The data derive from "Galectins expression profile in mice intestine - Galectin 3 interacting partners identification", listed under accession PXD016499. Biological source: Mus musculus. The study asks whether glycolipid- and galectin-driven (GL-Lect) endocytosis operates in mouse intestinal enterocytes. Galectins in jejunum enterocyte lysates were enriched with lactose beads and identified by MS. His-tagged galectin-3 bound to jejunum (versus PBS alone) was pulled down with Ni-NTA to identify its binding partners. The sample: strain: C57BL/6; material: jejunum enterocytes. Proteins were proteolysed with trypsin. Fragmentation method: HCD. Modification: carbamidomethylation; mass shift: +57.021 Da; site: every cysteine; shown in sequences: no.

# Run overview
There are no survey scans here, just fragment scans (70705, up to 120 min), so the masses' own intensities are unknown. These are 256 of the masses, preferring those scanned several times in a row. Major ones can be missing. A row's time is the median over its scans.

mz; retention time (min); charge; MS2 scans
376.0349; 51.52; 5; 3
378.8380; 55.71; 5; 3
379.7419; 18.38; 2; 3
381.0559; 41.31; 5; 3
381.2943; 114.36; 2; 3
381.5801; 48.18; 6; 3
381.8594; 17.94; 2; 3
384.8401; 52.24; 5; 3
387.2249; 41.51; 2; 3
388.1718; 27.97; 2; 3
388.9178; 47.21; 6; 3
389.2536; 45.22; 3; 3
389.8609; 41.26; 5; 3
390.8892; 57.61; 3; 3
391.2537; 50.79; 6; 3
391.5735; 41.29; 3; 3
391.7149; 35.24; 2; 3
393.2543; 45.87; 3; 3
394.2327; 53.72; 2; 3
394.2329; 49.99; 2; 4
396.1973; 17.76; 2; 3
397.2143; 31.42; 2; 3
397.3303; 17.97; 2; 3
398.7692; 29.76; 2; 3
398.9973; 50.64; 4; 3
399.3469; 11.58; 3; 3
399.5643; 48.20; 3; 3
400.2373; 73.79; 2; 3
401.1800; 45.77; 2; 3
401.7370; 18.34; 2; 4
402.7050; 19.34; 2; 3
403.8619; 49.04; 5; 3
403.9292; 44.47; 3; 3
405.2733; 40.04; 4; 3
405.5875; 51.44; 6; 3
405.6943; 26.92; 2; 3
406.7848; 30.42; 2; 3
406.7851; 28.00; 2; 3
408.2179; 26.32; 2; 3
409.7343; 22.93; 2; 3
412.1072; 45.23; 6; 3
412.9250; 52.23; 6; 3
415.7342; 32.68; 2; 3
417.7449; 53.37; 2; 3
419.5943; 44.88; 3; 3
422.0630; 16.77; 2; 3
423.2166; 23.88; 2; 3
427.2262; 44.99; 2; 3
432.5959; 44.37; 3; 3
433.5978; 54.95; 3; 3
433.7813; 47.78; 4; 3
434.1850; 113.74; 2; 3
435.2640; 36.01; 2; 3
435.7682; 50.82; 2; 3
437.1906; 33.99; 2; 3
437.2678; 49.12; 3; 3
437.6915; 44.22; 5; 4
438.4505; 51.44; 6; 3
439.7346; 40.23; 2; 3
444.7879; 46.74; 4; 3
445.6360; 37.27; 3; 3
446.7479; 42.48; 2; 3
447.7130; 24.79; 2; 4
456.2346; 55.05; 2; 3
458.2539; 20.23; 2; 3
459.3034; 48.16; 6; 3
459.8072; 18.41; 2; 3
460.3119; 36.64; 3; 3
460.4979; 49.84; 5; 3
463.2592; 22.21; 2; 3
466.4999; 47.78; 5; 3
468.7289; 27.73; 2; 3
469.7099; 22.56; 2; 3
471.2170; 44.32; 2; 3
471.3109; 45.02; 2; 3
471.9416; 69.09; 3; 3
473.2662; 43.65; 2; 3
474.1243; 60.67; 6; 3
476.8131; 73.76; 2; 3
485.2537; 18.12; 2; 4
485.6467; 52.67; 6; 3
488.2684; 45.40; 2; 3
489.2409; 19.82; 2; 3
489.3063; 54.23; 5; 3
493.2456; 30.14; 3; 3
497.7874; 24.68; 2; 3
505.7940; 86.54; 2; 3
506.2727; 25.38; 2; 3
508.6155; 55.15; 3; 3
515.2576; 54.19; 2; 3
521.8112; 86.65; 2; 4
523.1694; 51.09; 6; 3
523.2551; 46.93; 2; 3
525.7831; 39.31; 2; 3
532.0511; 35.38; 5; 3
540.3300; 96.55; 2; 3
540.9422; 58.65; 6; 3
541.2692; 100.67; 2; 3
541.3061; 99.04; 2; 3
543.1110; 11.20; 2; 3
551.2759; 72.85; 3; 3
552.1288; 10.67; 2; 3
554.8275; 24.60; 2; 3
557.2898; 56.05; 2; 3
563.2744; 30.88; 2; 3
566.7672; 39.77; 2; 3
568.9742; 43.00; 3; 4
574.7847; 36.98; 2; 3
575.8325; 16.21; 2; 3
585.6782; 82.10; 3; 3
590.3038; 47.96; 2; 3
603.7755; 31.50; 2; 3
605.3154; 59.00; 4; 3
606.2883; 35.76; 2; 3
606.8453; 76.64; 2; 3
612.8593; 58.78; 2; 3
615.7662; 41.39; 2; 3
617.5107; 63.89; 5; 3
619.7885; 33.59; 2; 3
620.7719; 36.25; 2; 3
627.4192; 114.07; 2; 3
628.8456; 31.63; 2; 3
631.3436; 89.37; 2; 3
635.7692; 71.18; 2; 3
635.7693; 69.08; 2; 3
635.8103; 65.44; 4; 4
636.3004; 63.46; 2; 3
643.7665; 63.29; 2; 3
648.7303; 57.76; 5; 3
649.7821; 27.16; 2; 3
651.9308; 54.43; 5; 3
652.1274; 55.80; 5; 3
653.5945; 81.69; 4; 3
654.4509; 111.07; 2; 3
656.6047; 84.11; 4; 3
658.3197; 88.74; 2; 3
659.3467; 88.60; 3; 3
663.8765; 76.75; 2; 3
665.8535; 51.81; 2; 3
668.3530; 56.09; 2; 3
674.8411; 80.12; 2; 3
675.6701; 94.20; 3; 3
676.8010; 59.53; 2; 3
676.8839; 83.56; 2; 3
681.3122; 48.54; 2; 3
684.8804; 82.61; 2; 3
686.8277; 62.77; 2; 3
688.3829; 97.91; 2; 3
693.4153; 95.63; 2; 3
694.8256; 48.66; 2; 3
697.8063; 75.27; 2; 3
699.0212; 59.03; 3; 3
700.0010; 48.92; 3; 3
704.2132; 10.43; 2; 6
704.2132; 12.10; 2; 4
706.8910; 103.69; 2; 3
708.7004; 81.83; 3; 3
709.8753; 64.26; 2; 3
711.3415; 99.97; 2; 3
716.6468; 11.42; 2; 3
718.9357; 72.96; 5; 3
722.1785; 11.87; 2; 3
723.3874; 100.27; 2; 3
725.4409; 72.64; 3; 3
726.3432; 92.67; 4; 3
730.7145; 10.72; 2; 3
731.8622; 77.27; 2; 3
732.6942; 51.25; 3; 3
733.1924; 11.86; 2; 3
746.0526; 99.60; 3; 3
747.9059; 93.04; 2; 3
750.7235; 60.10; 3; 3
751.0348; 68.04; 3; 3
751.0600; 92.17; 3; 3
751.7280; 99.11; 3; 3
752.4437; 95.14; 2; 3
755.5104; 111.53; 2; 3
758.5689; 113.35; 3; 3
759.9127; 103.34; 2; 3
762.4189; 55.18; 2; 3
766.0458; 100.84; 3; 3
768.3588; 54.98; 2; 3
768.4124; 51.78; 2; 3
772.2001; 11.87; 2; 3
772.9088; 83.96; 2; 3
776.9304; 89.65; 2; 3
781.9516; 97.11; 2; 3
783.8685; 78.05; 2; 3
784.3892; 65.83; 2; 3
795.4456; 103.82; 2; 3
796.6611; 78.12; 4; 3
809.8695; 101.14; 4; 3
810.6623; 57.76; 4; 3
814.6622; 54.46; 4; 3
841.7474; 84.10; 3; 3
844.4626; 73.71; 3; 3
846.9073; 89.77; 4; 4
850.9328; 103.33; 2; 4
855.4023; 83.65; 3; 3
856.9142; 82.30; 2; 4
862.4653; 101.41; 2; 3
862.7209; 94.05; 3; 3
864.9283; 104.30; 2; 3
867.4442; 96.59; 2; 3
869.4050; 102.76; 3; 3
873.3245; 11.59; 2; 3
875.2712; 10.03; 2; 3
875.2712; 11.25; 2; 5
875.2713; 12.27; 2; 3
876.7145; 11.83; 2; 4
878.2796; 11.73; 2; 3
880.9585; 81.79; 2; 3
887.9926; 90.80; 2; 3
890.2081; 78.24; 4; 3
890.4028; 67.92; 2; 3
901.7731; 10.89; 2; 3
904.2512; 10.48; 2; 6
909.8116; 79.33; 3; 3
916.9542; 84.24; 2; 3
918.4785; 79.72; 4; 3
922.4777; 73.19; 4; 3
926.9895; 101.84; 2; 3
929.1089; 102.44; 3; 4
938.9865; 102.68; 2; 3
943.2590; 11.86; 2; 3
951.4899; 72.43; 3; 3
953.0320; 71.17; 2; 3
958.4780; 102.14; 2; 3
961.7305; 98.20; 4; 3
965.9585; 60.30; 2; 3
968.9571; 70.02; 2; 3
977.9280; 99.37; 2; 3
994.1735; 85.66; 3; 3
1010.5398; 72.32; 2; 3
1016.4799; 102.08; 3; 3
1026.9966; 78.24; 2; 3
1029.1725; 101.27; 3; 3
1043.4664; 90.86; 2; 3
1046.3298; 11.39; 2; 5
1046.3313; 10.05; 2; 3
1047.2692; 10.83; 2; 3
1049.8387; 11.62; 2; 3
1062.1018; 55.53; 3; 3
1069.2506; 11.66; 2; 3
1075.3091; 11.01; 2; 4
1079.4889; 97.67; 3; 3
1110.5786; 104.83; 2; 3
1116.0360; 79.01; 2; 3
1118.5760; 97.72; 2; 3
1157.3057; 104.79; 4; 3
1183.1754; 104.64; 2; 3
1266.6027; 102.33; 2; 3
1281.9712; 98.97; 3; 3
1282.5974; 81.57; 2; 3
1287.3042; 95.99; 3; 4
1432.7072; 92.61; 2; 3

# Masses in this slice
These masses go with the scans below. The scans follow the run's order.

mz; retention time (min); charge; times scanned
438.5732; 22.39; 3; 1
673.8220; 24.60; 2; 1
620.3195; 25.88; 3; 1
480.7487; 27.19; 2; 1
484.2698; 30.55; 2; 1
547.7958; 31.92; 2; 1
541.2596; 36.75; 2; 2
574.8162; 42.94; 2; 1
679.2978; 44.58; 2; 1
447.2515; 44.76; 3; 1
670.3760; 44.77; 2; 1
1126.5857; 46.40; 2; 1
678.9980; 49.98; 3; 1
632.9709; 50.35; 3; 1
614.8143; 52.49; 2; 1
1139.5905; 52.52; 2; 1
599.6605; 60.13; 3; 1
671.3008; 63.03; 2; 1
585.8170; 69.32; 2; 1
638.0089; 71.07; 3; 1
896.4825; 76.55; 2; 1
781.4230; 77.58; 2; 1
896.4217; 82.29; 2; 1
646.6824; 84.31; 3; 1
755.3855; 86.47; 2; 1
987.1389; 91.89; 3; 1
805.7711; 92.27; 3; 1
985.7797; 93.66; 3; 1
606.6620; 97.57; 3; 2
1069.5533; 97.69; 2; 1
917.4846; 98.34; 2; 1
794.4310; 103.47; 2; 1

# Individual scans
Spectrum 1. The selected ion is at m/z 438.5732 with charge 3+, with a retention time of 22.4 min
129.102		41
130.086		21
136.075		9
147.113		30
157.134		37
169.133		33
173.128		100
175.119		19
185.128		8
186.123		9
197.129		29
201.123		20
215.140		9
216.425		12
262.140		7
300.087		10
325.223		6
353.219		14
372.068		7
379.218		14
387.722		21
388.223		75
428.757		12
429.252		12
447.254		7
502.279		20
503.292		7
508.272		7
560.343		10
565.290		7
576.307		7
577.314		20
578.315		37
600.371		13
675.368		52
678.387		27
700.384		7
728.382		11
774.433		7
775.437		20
What each peak is: 147.113 = y1 +K; 600.371 = y5; 508.272 = y9²⁺; 565.290 = y10²⁺ +N; 185.128 = b2 +AI; 129.102 = y1-H2O; 130.086 = y1-NH3; 157.134 = a2
Suggested sequence: AINSQEAPVKEK, 0.90

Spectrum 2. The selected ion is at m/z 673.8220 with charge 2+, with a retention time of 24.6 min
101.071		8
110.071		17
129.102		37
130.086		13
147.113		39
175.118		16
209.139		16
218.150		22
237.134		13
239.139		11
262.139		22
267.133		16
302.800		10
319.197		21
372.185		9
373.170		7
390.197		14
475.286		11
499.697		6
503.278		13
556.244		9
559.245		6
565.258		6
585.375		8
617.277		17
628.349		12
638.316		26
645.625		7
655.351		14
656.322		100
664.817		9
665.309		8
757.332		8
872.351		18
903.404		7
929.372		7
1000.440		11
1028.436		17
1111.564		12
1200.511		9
What each peak is: 147.113 = y1 +K; 218.150 = y2 +A; 319.197 = y3 +T; 475.286 = y5 +GV; 617.277 = y11²⁺; 757.332 = b6; 872.351 = b7 +D; 929.372 = b8 +G; 1028.436 = b9 +V; 565.258 = b10²⁺ +T; 1200.511 = b11 +A; 129.102 = y1-H2O; 130.086 = y1-NH3; 556.244 = b10-H2O²⁺; 664.817 = p-H2O²⁺; 665.309 = p-NH3²⁺; 373.170 = int. DGVT
Suggested sequence: LPCRDDDGVTAK, 0.99

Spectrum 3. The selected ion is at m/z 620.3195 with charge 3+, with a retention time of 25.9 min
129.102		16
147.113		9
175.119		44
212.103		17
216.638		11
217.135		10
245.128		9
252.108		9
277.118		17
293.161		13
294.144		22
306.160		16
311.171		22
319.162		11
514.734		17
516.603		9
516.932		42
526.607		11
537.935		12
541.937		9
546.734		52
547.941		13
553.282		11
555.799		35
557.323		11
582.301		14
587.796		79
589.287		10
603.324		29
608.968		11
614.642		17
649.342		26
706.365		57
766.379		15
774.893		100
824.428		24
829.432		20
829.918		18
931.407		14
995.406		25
What each peak is: 175.119 = y1 +R; 216.638 = y3²⁺ +TR; 649.342 = y11²⁺; 706.365 = y12²⁺ +N; 774.893 = y13²⁺ +H; 516.932 = y13³⁺; 824.428 = y14²⁺ +V; 582.301 = y15³⁺ +P; 212.103 = b2 +NP; 311.171 = b3 +V; 766.379 = y13-NH3²⁺; 293.161 = b3-H2O; 294.144 = b3-NH3; 614.642 = p-NH3³⁺; 252.108 = int. HN
Suggested sequence: NPVHNGHALLMQDTRR, 0.90

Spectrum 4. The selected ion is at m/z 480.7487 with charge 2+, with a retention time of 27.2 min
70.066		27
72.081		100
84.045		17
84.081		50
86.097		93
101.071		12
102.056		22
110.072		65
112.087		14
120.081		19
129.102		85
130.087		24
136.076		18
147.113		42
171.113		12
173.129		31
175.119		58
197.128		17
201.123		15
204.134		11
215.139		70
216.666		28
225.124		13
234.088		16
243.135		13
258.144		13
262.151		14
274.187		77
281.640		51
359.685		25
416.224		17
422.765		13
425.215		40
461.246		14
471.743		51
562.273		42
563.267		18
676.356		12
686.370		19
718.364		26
What each peak is: 175.119 = y1 +R; 262.151 = y2 +S; 425.215 = y3 +Y; 562.273 = y4 +H; 281.640 = y4²⁺; 718.364 = y6 +GV; 359.685 = y6²⁺; 416.224 = y7²⁺ +L; 243.135 = b2 +EL; 225.124 = b2-H2O; 102.056 = a1; 215.139 = a2; 471.743 = p-H2O²⁺; 171.113 = int. LG; 72.081 = immonium V; 84.045 = immonium E-H2O; 86.097 = immonium L/I; 110.072 = immonium H; 112.087 = immonium R-NH3; 136.076 = immonium Y
Suggested sequence: ELGVHYSR, 0.99

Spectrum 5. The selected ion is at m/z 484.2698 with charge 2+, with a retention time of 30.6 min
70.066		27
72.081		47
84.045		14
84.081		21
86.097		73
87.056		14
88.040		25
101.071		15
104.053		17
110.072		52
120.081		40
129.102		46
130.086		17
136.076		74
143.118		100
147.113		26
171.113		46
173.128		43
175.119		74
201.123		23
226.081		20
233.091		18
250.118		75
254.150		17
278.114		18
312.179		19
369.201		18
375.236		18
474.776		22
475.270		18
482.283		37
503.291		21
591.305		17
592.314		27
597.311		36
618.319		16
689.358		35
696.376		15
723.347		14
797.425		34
What each peak is: 175.119 = y1 +R; 312.179 = y2 +H; 369.201 = y3 +G; 482.283 = y4 +L; 597.311 = y5 +D; 696.376 = y6 +V; 797.425 = y7 +T; 171.113 = b2 +AV; 254.150 = b3-H2O; 143.118 = a2; 173.128 = int. VT-CO; 201.123 = int. VT; 72.081 = immonium V; 86.097 = immonium L/I; 88.040 = immonium D; 110.072 = immonium H
Suggested sequence: AVTVDLGHR, 0.99

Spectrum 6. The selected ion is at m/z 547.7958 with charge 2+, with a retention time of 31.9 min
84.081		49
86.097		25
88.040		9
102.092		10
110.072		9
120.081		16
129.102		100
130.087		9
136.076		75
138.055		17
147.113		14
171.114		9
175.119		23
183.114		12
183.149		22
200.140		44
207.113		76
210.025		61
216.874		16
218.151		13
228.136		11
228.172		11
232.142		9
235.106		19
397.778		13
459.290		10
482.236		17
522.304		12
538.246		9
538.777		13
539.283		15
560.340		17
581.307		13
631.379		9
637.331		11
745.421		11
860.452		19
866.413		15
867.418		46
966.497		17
What each peak is: 175.119 = y1 +R; 522.304 = y4 +SFI; 637.331 = y5 +D; 867.418 = y7 +TE; 966.497 = y8 +V; 228.172 = b2 +KV; 539.283 = p-NH3²⁺; 84.081 = immonium K-NH3; 86.097 = immonium L/I; 88.040 = immonium D; 120.081 = immonium F
Suggested sequence: KVTEDSFIR, 0.99

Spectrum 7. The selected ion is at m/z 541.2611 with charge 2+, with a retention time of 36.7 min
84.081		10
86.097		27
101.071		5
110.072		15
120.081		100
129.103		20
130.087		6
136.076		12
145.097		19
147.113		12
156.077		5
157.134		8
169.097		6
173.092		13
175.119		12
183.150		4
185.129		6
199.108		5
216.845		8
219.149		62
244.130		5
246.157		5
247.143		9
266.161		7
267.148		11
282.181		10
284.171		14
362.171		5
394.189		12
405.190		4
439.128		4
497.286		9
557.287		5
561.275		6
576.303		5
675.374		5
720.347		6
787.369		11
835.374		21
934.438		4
What each peak is: 147.113 = y1 +K; 284.171 = y2 +H; 557.287 = y4 +CL; 720.347 = y5 +Y; 835.374 = y6 +D; 934.438 = y7 +V; 247.143 = b2 +FV; 362.171 = b3 +D; 129.103 = y1-H2O; 130.087 = y1-NH3; 266.161 = y2-H2O; 267.148 = y2-NH3; 219.149 = a2; 439.128 = int. DYC; 84.081 = immonium K-NH3; 86.097 = immonium L/I; 110.072 = immonium H; 120.081 = immonium F; 136.076 = immonium Y
Suggested sequence: FVDYCLHK, 0.99

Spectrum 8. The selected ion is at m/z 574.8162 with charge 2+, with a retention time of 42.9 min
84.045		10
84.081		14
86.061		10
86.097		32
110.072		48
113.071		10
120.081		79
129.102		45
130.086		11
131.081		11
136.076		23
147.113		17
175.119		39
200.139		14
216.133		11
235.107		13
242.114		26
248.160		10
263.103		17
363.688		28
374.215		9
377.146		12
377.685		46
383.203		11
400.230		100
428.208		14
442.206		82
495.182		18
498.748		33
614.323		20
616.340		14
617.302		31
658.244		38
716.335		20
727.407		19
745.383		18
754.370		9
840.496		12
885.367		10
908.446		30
What each peak is: 147.113 = y1 +K; 248.160 = y2 +T; 129.102 = y1-H2O; 130.086 = y1-NH3; 84.081 = immonium K-NH3; 86.097 = immonium L/I; 120.081 = immonium F
Suggested sequence: LRGLPFGCTK, 0.60; none of these, 0.40
Probable second peptide in the scan: FDNLYCCR, 2+, precursor 574.24. Ions: 175.119 = y1; 263.103 = b2; 377.146 = b3; 495.182 = y3; 658.244 = y4; 885.367 = y6

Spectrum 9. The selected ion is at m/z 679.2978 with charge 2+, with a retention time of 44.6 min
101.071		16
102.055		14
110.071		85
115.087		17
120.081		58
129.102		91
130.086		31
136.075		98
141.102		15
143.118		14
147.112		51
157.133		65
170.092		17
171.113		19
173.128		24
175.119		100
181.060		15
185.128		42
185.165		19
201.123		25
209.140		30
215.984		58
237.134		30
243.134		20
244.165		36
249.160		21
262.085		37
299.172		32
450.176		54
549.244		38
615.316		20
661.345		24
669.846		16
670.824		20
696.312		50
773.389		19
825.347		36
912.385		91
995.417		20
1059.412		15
What each peak is: 175.119 = y1 +R; 450.176 = y3 +CD; 549.244 = y4 +V; 696.312 = y5 +F; 825.347 = y6 +E; 912.385 = y7 +S; 1059.412 = y8 +M(ox); 185.128 = b2 +AL; 299.172 = b3 +N; 995.417 = y8-CH4SO; 157.133 = a2; 102.055 = immonium E; 120.081 = immonium F
Suggested sequence: ALNM(ox)SEFVCDR, 0.99

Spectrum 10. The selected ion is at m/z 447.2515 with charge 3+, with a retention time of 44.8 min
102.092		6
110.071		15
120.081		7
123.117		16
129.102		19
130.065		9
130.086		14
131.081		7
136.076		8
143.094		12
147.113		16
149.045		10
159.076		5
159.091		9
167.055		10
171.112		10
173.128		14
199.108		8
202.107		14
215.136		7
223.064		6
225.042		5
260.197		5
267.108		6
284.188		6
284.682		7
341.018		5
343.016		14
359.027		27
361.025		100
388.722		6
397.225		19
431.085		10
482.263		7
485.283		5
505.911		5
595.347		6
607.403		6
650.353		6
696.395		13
What each peak is: 147.113 = y1 +K; 260.197 = y2 +I; 607.403 = y5 +PHI; 159.076 = b2 +AS; 129.102 = y1-H2O; 130.086 = y1-NH3; 131.081 = a2; 110.071 = immonium H
Suggested sequence: ASITTVCPHIIK, 0.90

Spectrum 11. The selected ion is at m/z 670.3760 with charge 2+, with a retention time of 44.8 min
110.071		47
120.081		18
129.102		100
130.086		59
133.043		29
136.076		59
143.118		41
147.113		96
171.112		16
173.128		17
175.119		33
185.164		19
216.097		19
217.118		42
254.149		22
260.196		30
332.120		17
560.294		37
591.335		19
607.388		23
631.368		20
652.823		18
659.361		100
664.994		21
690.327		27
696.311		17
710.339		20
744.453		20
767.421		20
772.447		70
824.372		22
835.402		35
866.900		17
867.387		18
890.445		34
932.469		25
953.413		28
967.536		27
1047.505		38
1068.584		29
The same neutral mass as scan 10, at another charge and at about the same time. The peaks in common include scan 10's y1, y2 and y5.
What each peak is: 147.113 = y1 +K; 260.196 = y2 +I; 607.388 = y5 +PHI; 767.421 = y6 +C; 967.536 = y8 +TV; 1068.584 = y9 +T; 591.335 = y10²⁺ +I; 129.102 = y1-H2O; 130.086 = y1-NH3; 254.149 = b3-H2O; 110.071 = immonium H; 133.043 = immonium C(cam)
Suggested sequence: ASITTVCPHIIK, 0.99

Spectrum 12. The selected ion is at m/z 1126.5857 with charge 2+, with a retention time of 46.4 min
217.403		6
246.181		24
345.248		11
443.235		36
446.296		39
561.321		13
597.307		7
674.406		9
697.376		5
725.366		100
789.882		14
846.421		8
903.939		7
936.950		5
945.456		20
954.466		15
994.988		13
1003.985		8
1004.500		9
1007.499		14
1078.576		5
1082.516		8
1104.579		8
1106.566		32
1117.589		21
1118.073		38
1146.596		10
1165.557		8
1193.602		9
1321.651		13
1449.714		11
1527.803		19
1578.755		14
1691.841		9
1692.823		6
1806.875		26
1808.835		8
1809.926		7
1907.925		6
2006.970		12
What each peak is: 246.181 = y2 +VK; 345.248 = y3 +V; 446.296 = y4 +T; 561.321 = y5 +D; 674.406 = y6 +L; 1146.596 = y10; 1527.803 = y14; 1809.926 = y17 +PGQ; 443.235 = b5; 597.307 = b7 +PG; 725.366 = b8 +Q; 1007.499 = b11 +PGQ; 1106.566 = b12 +V; 1193.602 = b13 +S; 1321.651 = b14 +Q; 1449.714 = b15 +Q; 1578.755 = b16 +E; 789.882 = b16²⁺; 1691.841 = b17 +L; 846.421 = b17²⁺; 1806.875 = b18 +D; 903.939 = b18²⁺; 1907.925 = b19 +T; 954.466 = b19²⁺; 2006.970 = b20 +V; 1003.985 = b20²⁺; 945.456 = b19-H2O²⁺; 994.988 = b20-H2O²⁺; 697.376 = a8; 1078.576 = a12; 1118.073 = p-NH3²⁺
Suggested sequence: RGAGTPGQPGQVSQQELDTVVK, 0.99

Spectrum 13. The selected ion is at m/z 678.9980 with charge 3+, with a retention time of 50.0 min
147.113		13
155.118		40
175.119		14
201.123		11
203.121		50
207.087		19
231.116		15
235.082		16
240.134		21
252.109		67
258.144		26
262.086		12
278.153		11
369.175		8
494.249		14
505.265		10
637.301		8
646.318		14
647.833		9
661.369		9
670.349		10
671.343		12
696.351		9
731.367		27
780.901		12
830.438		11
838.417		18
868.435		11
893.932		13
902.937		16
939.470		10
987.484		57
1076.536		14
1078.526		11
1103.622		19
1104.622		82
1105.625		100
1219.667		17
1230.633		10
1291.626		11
What each peak is: 147.113 = y1 +K; 505.265 = y5; 868.435 = y8 +YTV; 939.470 = y9 +A; 1076.536 = y10 +H; 1291.626 = y12 +SQ; 646.318 = y12²⁺; 780.901 = y15²⁺ +GLV; 838.417 = y16²⁺ +N(deam); 902.937 = y17²⁺ +E; 231.116 = b2 +VM; 258.144 = y2-H2O; 893.932 = y17-H2O²⁺; 203.121 = a2
Suggested sequence: VMEN(deam)GLVSQHAYTVTGAEK, 0.98

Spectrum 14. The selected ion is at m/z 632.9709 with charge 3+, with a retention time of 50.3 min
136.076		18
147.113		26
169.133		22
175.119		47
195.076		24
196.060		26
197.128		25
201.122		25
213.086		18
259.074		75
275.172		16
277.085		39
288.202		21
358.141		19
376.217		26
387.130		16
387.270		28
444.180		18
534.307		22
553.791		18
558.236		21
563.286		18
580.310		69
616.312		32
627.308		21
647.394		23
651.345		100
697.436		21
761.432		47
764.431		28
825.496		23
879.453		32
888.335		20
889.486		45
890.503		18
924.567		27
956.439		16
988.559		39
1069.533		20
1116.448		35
What each peak is: 147.113 = y1 +K; 275.172 = y2 +Q; 376.217 = y3 +T; 580.310 = y5 +GF; 651.345 = y6 +A; 764.431 = y7 +I; 879.453 = y8 +D; 563.286 = y5-NH3; 387.130 = b3-NH3; 888.335 = b7-NH3; 444.180 = b7-H2O²⁺; 1116.448 = b9-NH3; 558.236 = b9-H2O²⁺
Suggested sequence: QQM(ox)EEKDLDIAGFTQK, 0.90
Probable second peptide in the scan: EM(ox)VQNLM(ox)VLR, 2+, precursor 632.82. Ions: 175.119 = y1; 277.085 = b2; 288.202 = y2; 387.270 = y3; 534.307 = y4; 647.394 = y5; 761.432 = y6; 889.486 = y7; 988.559 = y8

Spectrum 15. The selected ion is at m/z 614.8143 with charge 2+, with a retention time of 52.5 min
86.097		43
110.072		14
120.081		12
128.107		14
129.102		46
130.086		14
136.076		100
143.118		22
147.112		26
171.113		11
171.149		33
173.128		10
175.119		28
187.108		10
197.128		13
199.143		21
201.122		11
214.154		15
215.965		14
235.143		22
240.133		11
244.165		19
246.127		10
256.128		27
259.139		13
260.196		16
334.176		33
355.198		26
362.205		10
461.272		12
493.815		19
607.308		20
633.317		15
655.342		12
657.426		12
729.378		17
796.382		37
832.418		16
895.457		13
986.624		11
What each peak is: 147.112 = y1 +K; 362.205 = y4 +GTG; 461.272 = y5 +V; 633.317 = y7 +GD; 796.382 = y8 +Y; 895.457 = y9 +V; 171.113 = b2 +GL; 334.176 = b3 +Y; 129.102 = y1-H2O; 130.086 = y1-NH3; 187.108 = y2-NH3; 143.118 = a2; 86.097 = immonium L/I; 136.076 = immonium Y
Suggested sequence: GLYVYGDVGTGK, 0.99

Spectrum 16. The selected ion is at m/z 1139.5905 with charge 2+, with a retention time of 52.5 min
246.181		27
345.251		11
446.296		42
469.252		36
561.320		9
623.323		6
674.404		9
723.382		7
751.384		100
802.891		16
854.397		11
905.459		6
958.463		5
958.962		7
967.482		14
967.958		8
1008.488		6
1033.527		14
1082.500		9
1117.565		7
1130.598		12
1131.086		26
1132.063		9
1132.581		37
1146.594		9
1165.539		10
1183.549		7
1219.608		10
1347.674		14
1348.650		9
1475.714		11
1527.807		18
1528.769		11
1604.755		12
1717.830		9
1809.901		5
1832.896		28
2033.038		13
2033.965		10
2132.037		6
Against scan 12, the neutral mass is about 26.01 Da heavier. The peaks in common include scan 12's y2, y3, y4, y5, y6, y10, y14 and y17. Shifted by that mass: scan 12's b5 to 469.252, b7 to 623.323, b8 to 751.384, b11 to 1033.527, b12 to 1132.581.
What each peak is: 246.181 = y2 +VK; 345.251 = y3 +V; 446.296 = y4 +T; 561.320 = y5 +D; 674.404 = y6 +L; 1146.594 = y10; 1527.807 = y14; 1809.901 = y17 +PGQ; 469.252 = b5; 623.323 = b7 +PG; 751.384 = b8 +Q; 905.459 = b10 +PG; 1033.527 = b11 +Q; 1132.581 = b12 +V; 1219.608 = b13 +S; 1347.674 = b14 +Q; 1475.714 = b15 +Q; 1604.755 = b16 +E; 802.891 = b16²⁺; 1717.830 = b17 +L; 1832.896 = b18 +D; 967.482 = b19²⁺ +T; 2033.038 = b20 +V; 2132.037 = b21 +V; 958.463 = b19-H2O²⁺; 958.962 = b19-NH3²⁺; 1008.488 = b20-NH3²⁺; 1130.598 = p-H2O²⁺; 1131.086 = p-NH3²⁺
Suggested sequence: (+26)-RGAGTPGQPGQVSQQELDTVVK, 0.65; none of these, 0.35

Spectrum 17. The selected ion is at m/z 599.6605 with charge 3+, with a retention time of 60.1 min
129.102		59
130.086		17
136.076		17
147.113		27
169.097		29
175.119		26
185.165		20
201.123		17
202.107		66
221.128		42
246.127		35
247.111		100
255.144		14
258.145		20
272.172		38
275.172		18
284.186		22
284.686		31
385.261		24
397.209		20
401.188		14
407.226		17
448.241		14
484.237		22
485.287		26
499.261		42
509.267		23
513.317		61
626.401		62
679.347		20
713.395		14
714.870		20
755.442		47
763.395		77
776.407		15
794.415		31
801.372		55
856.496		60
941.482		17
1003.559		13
What each peak is: 175.119 = y1 +R; 272.172 = y2 +P; 385.261 = y3 +L; 513.317 = y4 +Q; 626.401 = y5 +L; 755.442 = y6 +E; 856.496 = y7 +T; 1003.559 = y8 +F; 499.261 = b4; 794.415 = b7 +PPT; 941.482 = b8 +F; 763.395 = b13²⁺; 255.144 = y2-NH3; 776.407 = b7-H2O; 201.123 = a2
Suggested sequence: VERNPPTFTELQLPR, 0.99

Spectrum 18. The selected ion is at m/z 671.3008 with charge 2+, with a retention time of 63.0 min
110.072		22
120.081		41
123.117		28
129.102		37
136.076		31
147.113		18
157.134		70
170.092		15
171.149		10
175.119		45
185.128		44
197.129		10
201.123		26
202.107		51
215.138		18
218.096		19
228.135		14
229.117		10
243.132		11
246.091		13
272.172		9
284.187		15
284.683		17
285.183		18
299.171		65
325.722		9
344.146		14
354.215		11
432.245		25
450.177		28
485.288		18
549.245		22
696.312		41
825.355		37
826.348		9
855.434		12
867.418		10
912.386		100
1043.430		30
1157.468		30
Against scan 9, the neutral mass is about 15.99 Da lighter. Recurring here: that scan's b2, b3, y1, y3, y4, y5, y6 and y7. Shifted by that mass: that scan's y8 to 1043.430.
What each peak is: 175.119 = y1 +R; 450.177 = y3 +CD; 549.245 = y4 +V; 696.312 = y5 +F; 825.355 = y6 +E; 912.386 = y7 +S; 1043.430 = y8 +M; 1157.468 = y9 +N; 185.128 = b2 +AL; 299.171 = b3 +N; 157.134 = a2; 218.096 = int. NM-CO; 228.135 = int. LN; 246.091 = int. NM; 120.081 = immonium F
Suggested sequence: ALNMSEFVCDR, 0.99

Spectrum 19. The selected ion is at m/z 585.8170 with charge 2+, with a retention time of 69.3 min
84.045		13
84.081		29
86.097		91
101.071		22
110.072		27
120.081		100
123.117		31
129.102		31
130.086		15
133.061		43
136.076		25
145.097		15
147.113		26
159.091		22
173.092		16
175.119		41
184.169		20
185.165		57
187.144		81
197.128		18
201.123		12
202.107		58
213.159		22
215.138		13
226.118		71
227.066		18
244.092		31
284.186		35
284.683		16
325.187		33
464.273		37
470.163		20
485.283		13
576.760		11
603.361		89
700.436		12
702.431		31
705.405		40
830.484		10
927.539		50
What each peak is: 175.119 = y1 +R; 603.361 = y5; 702.431 = y6 +V; 830.484 = y7 +Q; 927.539 = y8 +P; 464.273 = y8²⁺; 244.092 = b2 +DQ; 227.066 = b2-NH3; 325.187 = int. PQV; 84.045 = immonium Q-NH3; 86.097 = immonium L/I; 101.071 = immonium Q; 120.081 = immonium F
Suggested sequence: DQPQVPAIFR, 0.99

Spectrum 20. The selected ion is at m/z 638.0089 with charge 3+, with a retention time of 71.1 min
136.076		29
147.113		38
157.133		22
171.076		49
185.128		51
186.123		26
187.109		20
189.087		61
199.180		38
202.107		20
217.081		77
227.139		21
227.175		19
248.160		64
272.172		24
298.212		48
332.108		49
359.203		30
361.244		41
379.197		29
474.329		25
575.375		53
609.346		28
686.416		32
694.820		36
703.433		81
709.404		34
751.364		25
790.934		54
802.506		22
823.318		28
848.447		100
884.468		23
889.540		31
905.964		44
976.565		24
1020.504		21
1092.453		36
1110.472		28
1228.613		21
What each peak is: 272.172 = y2 +PR; 359.203 = y3 +S; 609.346 = y5 +HL; 884.468 = y7 +FQ; 1228.613 = y10 +NTE; 694.820 = y11²⁺ +C; 751.364 = y12²⁺ +I; 185.128 = b2 +LA; 298.212 = b3 +L; 157.133 = a2
Suggested sequence: LALIICNTEFQHLSPR, 0.99
Probable second peptide in the scan: TDDYGRDLSSVQTLLTK, 3+, precursor 637.99. Ions: 147.113 = y1; 217.081 = b2; 248.160 = y2; 332.108 = b3; 361.244 = y3; 474.329 = y4; 575.375 = y5; 703.433 = y6; 802.506 = y7; 823.318 = b7; 889.540 = y8; 976.565 = y9; 1110.472 = b10

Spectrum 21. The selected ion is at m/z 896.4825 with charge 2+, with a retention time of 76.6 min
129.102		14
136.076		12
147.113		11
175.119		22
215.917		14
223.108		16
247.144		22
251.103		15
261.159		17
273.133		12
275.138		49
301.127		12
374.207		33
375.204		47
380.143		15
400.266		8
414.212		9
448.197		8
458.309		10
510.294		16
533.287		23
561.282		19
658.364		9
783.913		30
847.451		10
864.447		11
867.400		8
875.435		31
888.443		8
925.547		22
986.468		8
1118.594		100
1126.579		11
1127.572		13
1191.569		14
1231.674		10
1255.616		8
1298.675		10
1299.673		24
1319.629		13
What each peak is: 147.113 = y1 +K; 1118.594 = y10; 1231.674 = y11 +I; 261.159 = b2 +LF; 375.204 = b3 +N; 561.282 = b4 +W; 129.102 = y1-H2O; 533.287 = a4; 414.212 = int. NWI; 448.197 = int. FNW
Suggested sequence: LFNWIPQNDLLGHPK, 0.90

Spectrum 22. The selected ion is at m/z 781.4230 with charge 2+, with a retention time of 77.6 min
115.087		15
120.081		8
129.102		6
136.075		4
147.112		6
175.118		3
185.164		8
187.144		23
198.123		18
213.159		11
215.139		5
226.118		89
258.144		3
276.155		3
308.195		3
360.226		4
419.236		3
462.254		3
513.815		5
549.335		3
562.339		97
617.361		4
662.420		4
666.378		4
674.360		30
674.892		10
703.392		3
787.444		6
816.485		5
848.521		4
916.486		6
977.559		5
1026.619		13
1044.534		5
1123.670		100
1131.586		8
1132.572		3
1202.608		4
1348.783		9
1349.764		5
What each peak is: 175.118 = y1 +R; 419.236 = y3 +PF; 674.360 = y6 +PAS; 787.444 = y7 +I; 916.486 = y8 +E; 1044.534 = y9 +Q; 1202.608 = y11 +AS; 213.159 = b2 +VL; 360.226 = b3 +F; 185.164 = a2; 120.081 = immonium F
Suggested sequence: VLFASQEIPASPFR, 0.99
Probable second peptide in the scan: TIPQPPILQLSVEK, 2+, precursor 781.96. Ions: 147.112 = y1; 215.139 = b2; 276.155 = y2; 462.254 = y4; 703.392 = y6; 816.485 = y7; 1026.619 = y9; 1123.670 = y10; 1348.783 = y12

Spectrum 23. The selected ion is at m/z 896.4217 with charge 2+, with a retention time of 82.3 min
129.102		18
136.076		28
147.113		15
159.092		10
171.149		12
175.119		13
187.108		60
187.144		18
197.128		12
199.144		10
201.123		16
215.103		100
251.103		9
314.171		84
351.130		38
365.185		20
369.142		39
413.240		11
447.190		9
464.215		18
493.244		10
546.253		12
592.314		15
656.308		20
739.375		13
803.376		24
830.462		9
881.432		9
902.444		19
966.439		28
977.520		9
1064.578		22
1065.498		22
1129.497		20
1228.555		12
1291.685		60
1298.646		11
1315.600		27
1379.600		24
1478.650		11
What each peak is: 147.113 = y1 +K; 365.185 = y3 +M(ox)A; 493.244 = y4 +Q; 656.308 = y5 +Y; 803.376 = y6 +F; 966.439 = y7 +Y; 1129.497 = y8 +Y; 1379.600 = y10 +SY; 215.103 = b2 +DV; 314.171 = b3 +V; 413.240 = b4 +V; 129.102 = y1-H2O; 201.123 = y2-NH3; 739.375 = y6-CH4SO; 902.444 = y7-CH4SO; 1065.498 = y8-CH4SO; 1315.600 = y10-CH4SO; 187.108 = a2; 171.149 = int. VV-CO; 199.144 = int. VV; 251.103 = int. SY; 136.076 = immonium Y
Suggested sequence: DVVVSYYYFYQM(ox)AK, 0.99

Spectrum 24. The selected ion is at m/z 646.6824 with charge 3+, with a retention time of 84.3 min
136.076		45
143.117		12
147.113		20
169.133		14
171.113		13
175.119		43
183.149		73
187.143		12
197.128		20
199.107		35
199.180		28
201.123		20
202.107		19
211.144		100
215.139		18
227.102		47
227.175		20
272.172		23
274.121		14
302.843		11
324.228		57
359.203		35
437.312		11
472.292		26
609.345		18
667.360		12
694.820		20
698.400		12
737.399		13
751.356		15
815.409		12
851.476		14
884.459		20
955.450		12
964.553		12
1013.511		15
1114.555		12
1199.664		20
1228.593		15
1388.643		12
Against scan 20, the neutral mass is about 26.02 Da heavier. Recurring here: scan 20's y2, y3, y5, y7, y10, y11²⁺ and y12²⁺. Moved by the same mass: that scan's b2 to 211.144, b3 to 324.228.
What each peak is: 175.119 = y1 +R; 272.172 = y2 +P; 359.203 = y3 +S; 472.292 = y4 +L; 609.345 = y5 +H; 737.399 = y6 +Q; 884.459 = y7 +F; 1013.511 = y8 +E; 1114.555 = y9 +T; 1228.593 = y10 +N; 1388.643 = y11 +C; 694.820 = y11²⁺; 751.356 = y12²⁺ +I; 211.144 = b2 +(+26)-LA; 324.228 = b3 +L; 437.312 = b4 +I; 183.149 = a2; 199.180 = int. LI-CO; 201.123 = int. LS; 227.175 = int. LI; 274.121 = int. IC
Suggested sequence: (+26)-LALIICNTEFQHLSPR, 0.85; none of these, 0.15

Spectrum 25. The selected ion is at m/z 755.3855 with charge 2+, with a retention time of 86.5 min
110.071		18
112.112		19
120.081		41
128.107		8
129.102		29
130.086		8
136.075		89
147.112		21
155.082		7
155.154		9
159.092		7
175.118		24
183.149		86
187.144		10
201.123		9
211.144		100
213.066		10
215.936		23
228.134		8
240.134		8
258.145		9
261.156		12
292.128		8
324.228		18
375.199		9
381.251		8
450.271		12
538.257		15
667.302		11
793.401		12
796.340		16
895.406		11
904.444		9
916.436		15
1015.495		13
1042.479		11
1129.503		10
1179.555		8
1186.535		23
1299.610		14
What each peak is: 147.112 = y1 +K; 261.156 = y2 +N; 375.199 = y3 +N; 538.257 = y4 +Y; 667.302 = y5 +E; 796.340 = y6 +E; 895.406 = y7 +V; 1042.479 = y8 +F; 1129.503 = y9 +S; 1186.535 = y10 +G; 1299.610 = y11 +L; 211.144 = b2 +(+26)-LA; 324.228 = b3 +L; 381.251 = b4 +G; 129.102 = y1-H2O; 130.086 = y1-NH3; 450.271 = b5-H2O; 112.112 = a1; 183.149 = a2; 240.134 = int. LGS-H2O; 258.145 = int. LGS; 292.128 = int. GSF; 120.081 = immonium F; 136.075 = immonium Y
Suggested sequence: (+26)-LALGSFVEEYNNK, 0.85; none of these, 0.15

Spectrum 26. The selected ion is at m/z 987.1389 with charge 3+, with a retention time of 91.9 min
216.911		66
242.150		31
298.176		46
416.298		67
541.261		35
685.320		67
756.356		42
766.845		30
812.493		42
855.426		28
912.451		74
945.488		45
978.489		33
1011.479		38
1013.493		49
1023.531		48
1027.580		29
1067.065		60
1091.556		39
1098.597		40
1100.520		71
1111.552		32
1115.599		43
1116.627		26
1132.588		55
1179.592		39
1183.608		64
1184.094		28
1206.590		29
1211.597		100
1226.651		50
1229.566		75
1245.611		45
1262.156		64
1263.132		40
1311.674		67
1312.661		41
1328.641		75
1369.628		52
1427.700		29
What each peak is: 756.356 = y6; 1013.493 = y9 +TGV; 1100.520 = y10 +S; 1229.566 = y11 +E; 1328.641 = y12 +V; 1427.700 = y13 +V; 541.261 = b5; 855.426 = b7 +KW; 912.451 = b8 +G; 1369.628 = b13; 685.320 = b13²⁺; 766.845 = b14²⁺ +Y
Suggested sequence: DPTNIKWGEAGAEYVVESTGVFTTMEK, 0.90

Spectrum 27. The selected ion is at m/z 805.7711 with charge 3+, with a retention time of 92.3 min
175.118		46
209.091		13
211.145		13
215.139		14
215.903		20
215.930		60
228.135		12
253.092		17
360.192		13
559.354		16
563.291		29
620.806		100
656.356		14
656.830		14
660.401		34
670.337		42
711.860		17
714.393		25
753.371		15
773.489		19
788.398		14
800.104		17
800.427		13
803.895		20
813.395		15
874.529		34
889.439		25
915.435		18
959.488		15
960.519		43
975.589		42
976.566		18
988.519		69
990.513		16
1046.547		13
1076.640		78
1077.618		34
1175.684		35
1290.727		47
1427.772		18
What each peak is: 175.118 = y1 +R; 559.354 = y5; 660.401 = y6 +T; 773.489 = y7 +L; 874.529 = y8 +T; 975.589 = y9 +T; 1076.640 = y10 +T; 1175.684 = y11 +V; 1290.727 = y12 +D; 1427.772 = y13 +H; 714.393 = y13²⁺; 788.398 = b7; 889.439 = b8 +T; 988.519 = b9 +V; 563.291 = b10²⁺ +H; 620.806 = b11²⁺ +D; 670.337 = b12²⁺ +V; 711.860 = b13-H2O²⁺; 813.395 = b15-NH3²⁺; 960.519 = a9; 800.104 = p-NH3³⁺; 215.139 = int. LT; 228.135 = int. GGL; 253.092 = int. HD
Suggested sequence: (ac)-RYQAGGLTVHDVTTTLTSLLAR, 0.45; none of these, 0.55

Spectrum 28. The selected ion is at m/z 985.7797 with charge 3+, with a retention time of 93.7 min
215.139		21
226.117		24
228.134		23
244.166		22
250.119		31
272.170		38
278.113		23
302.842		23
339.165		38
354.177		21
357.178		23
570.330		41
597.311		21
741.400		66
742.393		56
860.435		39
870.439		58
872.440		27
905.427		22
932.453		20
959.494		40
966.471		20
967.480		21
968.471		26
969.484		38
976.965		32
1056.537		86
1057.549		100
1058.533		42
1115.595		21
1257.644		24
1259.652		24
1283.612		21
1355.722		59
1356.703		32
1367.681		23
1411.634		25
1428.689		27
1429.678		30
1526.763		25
What each peak is: no ion series assigned
Suggested sequence: none found

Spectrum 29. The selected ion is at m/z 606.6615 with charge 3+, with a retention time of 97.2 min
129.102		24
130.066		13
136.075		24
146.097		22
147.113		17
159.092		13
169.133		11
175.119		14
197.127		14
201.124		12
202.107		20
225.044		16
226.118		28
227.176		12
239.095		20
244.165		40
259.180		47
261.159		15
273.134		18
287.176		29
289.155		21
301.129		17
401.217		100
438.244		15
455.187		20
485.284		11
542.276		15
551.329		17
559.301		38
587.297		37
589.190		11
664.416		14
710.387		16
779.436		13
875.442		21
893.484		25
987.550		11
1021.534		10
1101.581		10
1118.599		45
Relative to scan 21, the neutral mass is about 26.01 Da heavier. Recurring here: that scan's y1 and y10. Moved by the same mass: scan 21's b2 to 287.176, b3 to 401.217, b4 to 587.297.
What each peak is: 147.113 = y1 +K; 244.165 = y2 +P; 438.244 = y4 +GH; 551.329 = y5 +L; 664.416 = y6 +L; 779.436 = y7 +D; 893.484 = y8 +N; 1021.534 = y9 +Q; 1118.599 = y10 +P; 287.176 = b2 +(+26)-LF; 401.217 = b3 +N; 587.297 = b4 +W; 129.102 = y1-H2O; 1101.581 = y10-NH3; 259.180 = a2; 559.301 = a4; 226.118 = int. PQ; 227.176 = int. LL; 273.134 = int. NW-CO; 301.129 = int. NW; 455.187 = int. PQND; 159.092 = immonium W
Suggested sequence: (+26)-LFNWIPQNDLLGHPK, 0.90

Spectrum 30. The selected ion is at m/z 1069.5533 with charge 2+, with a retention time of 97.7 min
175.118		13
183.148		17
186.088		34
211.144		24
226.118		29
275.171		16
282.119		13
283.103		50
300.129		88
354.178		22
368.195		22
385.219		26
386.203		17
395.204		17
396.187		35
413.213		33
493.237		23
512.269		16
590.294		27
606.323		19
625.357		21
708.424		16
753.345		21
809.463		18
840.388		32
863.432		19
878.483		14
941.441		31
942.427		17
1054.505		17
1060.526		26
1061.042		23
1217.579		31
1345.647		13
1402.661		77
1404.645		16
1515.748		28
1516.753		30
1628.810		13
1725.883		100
What each peak is: 275.171 = y2 +QK; 590.294 = y4 +WE; 753.345 = y5 +Y; 840.388 = y6 +S; 941.441 = y7 +T; 1054.505 = y8 +L; 1217.579 = y9 +Y; 1345.647 = y10 +Q; 1402.661 = y11 +G; 1515.748 = y12 +L; 1628.810 = y13 +L; 1725.883 = y14 +P; 863.432 = y14²⁺; 186.088 = b2 +QG; 300.129 = b3 +N; 413.213 = b4 +L; 386.203 = y3-H2O; 282.119 = b3-H2O; 283.103 = b3-NH3; 395.204 = b4-H2O; 396.187 = b4-NH3; 493.237 = b5-NH3; 606.323 = b6-NH3; 385.219 = a4; 1060.526 = p-H2O²⁺; 1061.042 = p-NH3²⁺; 183.148 = int. LP-CO; 211.144 = int. LP; 1516.753 = y12 isotope
Suggested sequence: QGNLPLLGQYLTSYWEQK, 0.99

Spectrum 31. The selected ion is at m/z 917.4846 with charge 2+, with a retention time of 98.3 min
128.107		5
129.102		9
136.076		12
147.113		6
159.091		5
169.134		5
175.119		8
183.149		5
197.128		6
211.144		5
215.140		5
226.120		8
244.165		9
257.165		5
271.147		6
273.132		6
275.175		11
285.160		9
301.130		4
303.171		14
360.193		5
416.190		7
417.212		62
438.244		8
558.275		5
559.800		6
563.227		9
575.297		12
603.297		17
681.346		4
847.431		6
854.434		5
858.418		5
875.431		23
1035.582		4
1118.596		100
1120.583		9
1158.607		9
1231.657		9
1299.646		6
Compared with scan 21, this peptide measures about 42.00 Da heavier. The peaks in common include scan 21's y1 and y10. Moved by the same mass: scan 21's b2 to 303.171, b3 to 417.212, b4 to 603.297.
What each peak is: 147.113 = y1 +K; 244.165 = y2 +P; 438.244 = y4 +GH; 1118.596 = y10; 559.800 = y10²⁺; 303.171 = b2 +(ac)-LF; 417.212 = b3 +N; 603.297 = b4 +W; 129.102 = y1-H2O; 285.160 = b2-H2O; 128.107 = a1; 275.175 = a2; 575.297 = a4; 183.149 = int. IP-CO; 211.144 = int. IP; 226.120 = int. PQ; 273.132 = int. NW-CO; 301.130 = int. NW; 159.091 = immonium W
Suggested sequence: (ac)-LFNWIPQNDLLGHPK, 0.85; none of these, 0.15

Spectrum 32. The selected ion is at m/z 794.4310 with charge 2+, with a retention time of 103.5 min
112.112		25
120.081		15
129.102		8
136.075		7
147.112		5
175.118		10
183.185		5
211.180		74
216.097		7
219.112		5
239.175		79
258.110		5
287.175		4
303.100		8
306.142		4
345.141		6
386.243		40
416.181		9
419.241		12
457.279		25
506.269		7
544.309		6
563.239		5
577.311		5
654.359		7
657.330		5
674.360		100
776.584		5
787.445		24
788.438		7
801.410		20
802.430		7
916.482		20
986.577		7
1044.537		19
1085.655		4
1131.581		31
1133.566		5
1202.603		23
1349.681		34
Compared with scan 22, this peptide measures about 26.02 Da heavier. The peaks in common include that scan's y1, y3, y6, y7, y8, y9 and y11. Moved by the same mass: that scan's b2 to 239.175, b3 to 386.243.
What each peak is: 175.118 = y1 +R; 419.241 = y3 +PF; 506.269 = y4 +S; 577.311 = y5 +A; 674.360 = y6 +P; 787.445 = y7 +I; 916.482 = y8 +E; 1044.537 = y9 +Q; 1131.581 = y10 +S; 1202.603 = y11 +A; 1349.681 = y12 +F; 239.175 = b2 +(+26)-VL; 386.243 = b3 +F; 457.279 = b4 +A; 544.309 = b5 +S; 801.410 = b7 +QE; 657.330 = y6-NH3; 654.359 = b6-H2O; 211.180 = a2; 216.097 = int. SQ; 219.112 = int. FA; 258.110 = int. QE; 306.142 = int. FAS; 345.141 = int. SQE; 120.081 = immonium F
Suggested sequence: (+26)-VLFASQEIPASPFR, 0.90

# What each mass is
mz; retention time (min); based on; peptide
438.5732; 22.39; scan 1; AINSQEAPVKEK
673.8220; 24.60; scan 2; LPCRDDDGVTAK
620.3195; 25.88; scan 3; NPVHNGHALLMQDTRR
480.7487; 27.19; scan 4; ELGVHYSR
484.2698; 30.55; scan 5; AVTVDLGHR
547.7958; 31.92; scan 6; KVTEDSFIR
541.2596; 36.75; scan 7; FVDYCLHK
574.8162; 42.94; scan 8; LRGLPFGCTK (uncertain)
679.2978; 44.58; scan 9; ALNM(ox)SEFVCDR
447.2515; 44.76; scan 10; ASITTVCPHIIK
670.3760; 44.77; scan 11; ASITTVCPHIIK
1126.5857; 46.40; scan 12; RGAGTPGQPGQVSQQELDTVVK
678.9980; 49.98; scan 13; VMEN(deam)GLVSQHAYTVTGAEK
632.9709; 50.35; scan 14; QQM(ox)EEKDLDIAGFTQK
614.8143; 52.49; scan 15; GLYVYGDVGTGK
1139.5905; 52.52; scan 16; (+26)-RGAGTPGQPGQVSQQELDTVVK (uncertain)
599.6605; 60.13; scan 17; VERNPPTFTELQLPR
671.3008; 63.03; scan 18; ALNMSEFVCDR
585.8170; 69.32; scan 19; DQPQVPAIFR
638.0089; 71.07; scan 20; LALIICNTEFQHLSPR
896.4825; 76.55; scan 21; LFNWIPQNDLLGHPK
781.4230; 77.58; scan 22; VLFASQEIPASPFR
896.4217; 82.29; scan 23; DVVVSYYYFYQM(ox)AK
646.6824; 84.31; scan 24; (+26)-LALIICNTEFQHLSPR
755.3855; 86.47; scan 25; (+26)-LALGSFVEEYNNK
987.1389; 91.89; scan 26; DPTNIKWGEAGAEYVVESTGVFTTMEK
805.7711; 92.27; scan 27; (ac)-RYQAGGLTVHDVTTTLTSLLAR (only a guess)
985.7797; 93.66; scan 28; unlabelled
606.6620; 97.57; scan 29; (+26)-LFNWIPQNDLLGHPK
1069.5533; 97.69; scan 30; QGNLPLLGQYLTSYWEQK
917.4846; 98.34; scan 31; (ac)-LFNWIPQNDLLGHPK
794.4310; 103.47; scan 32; (+26)-VLFASQEIPASPFR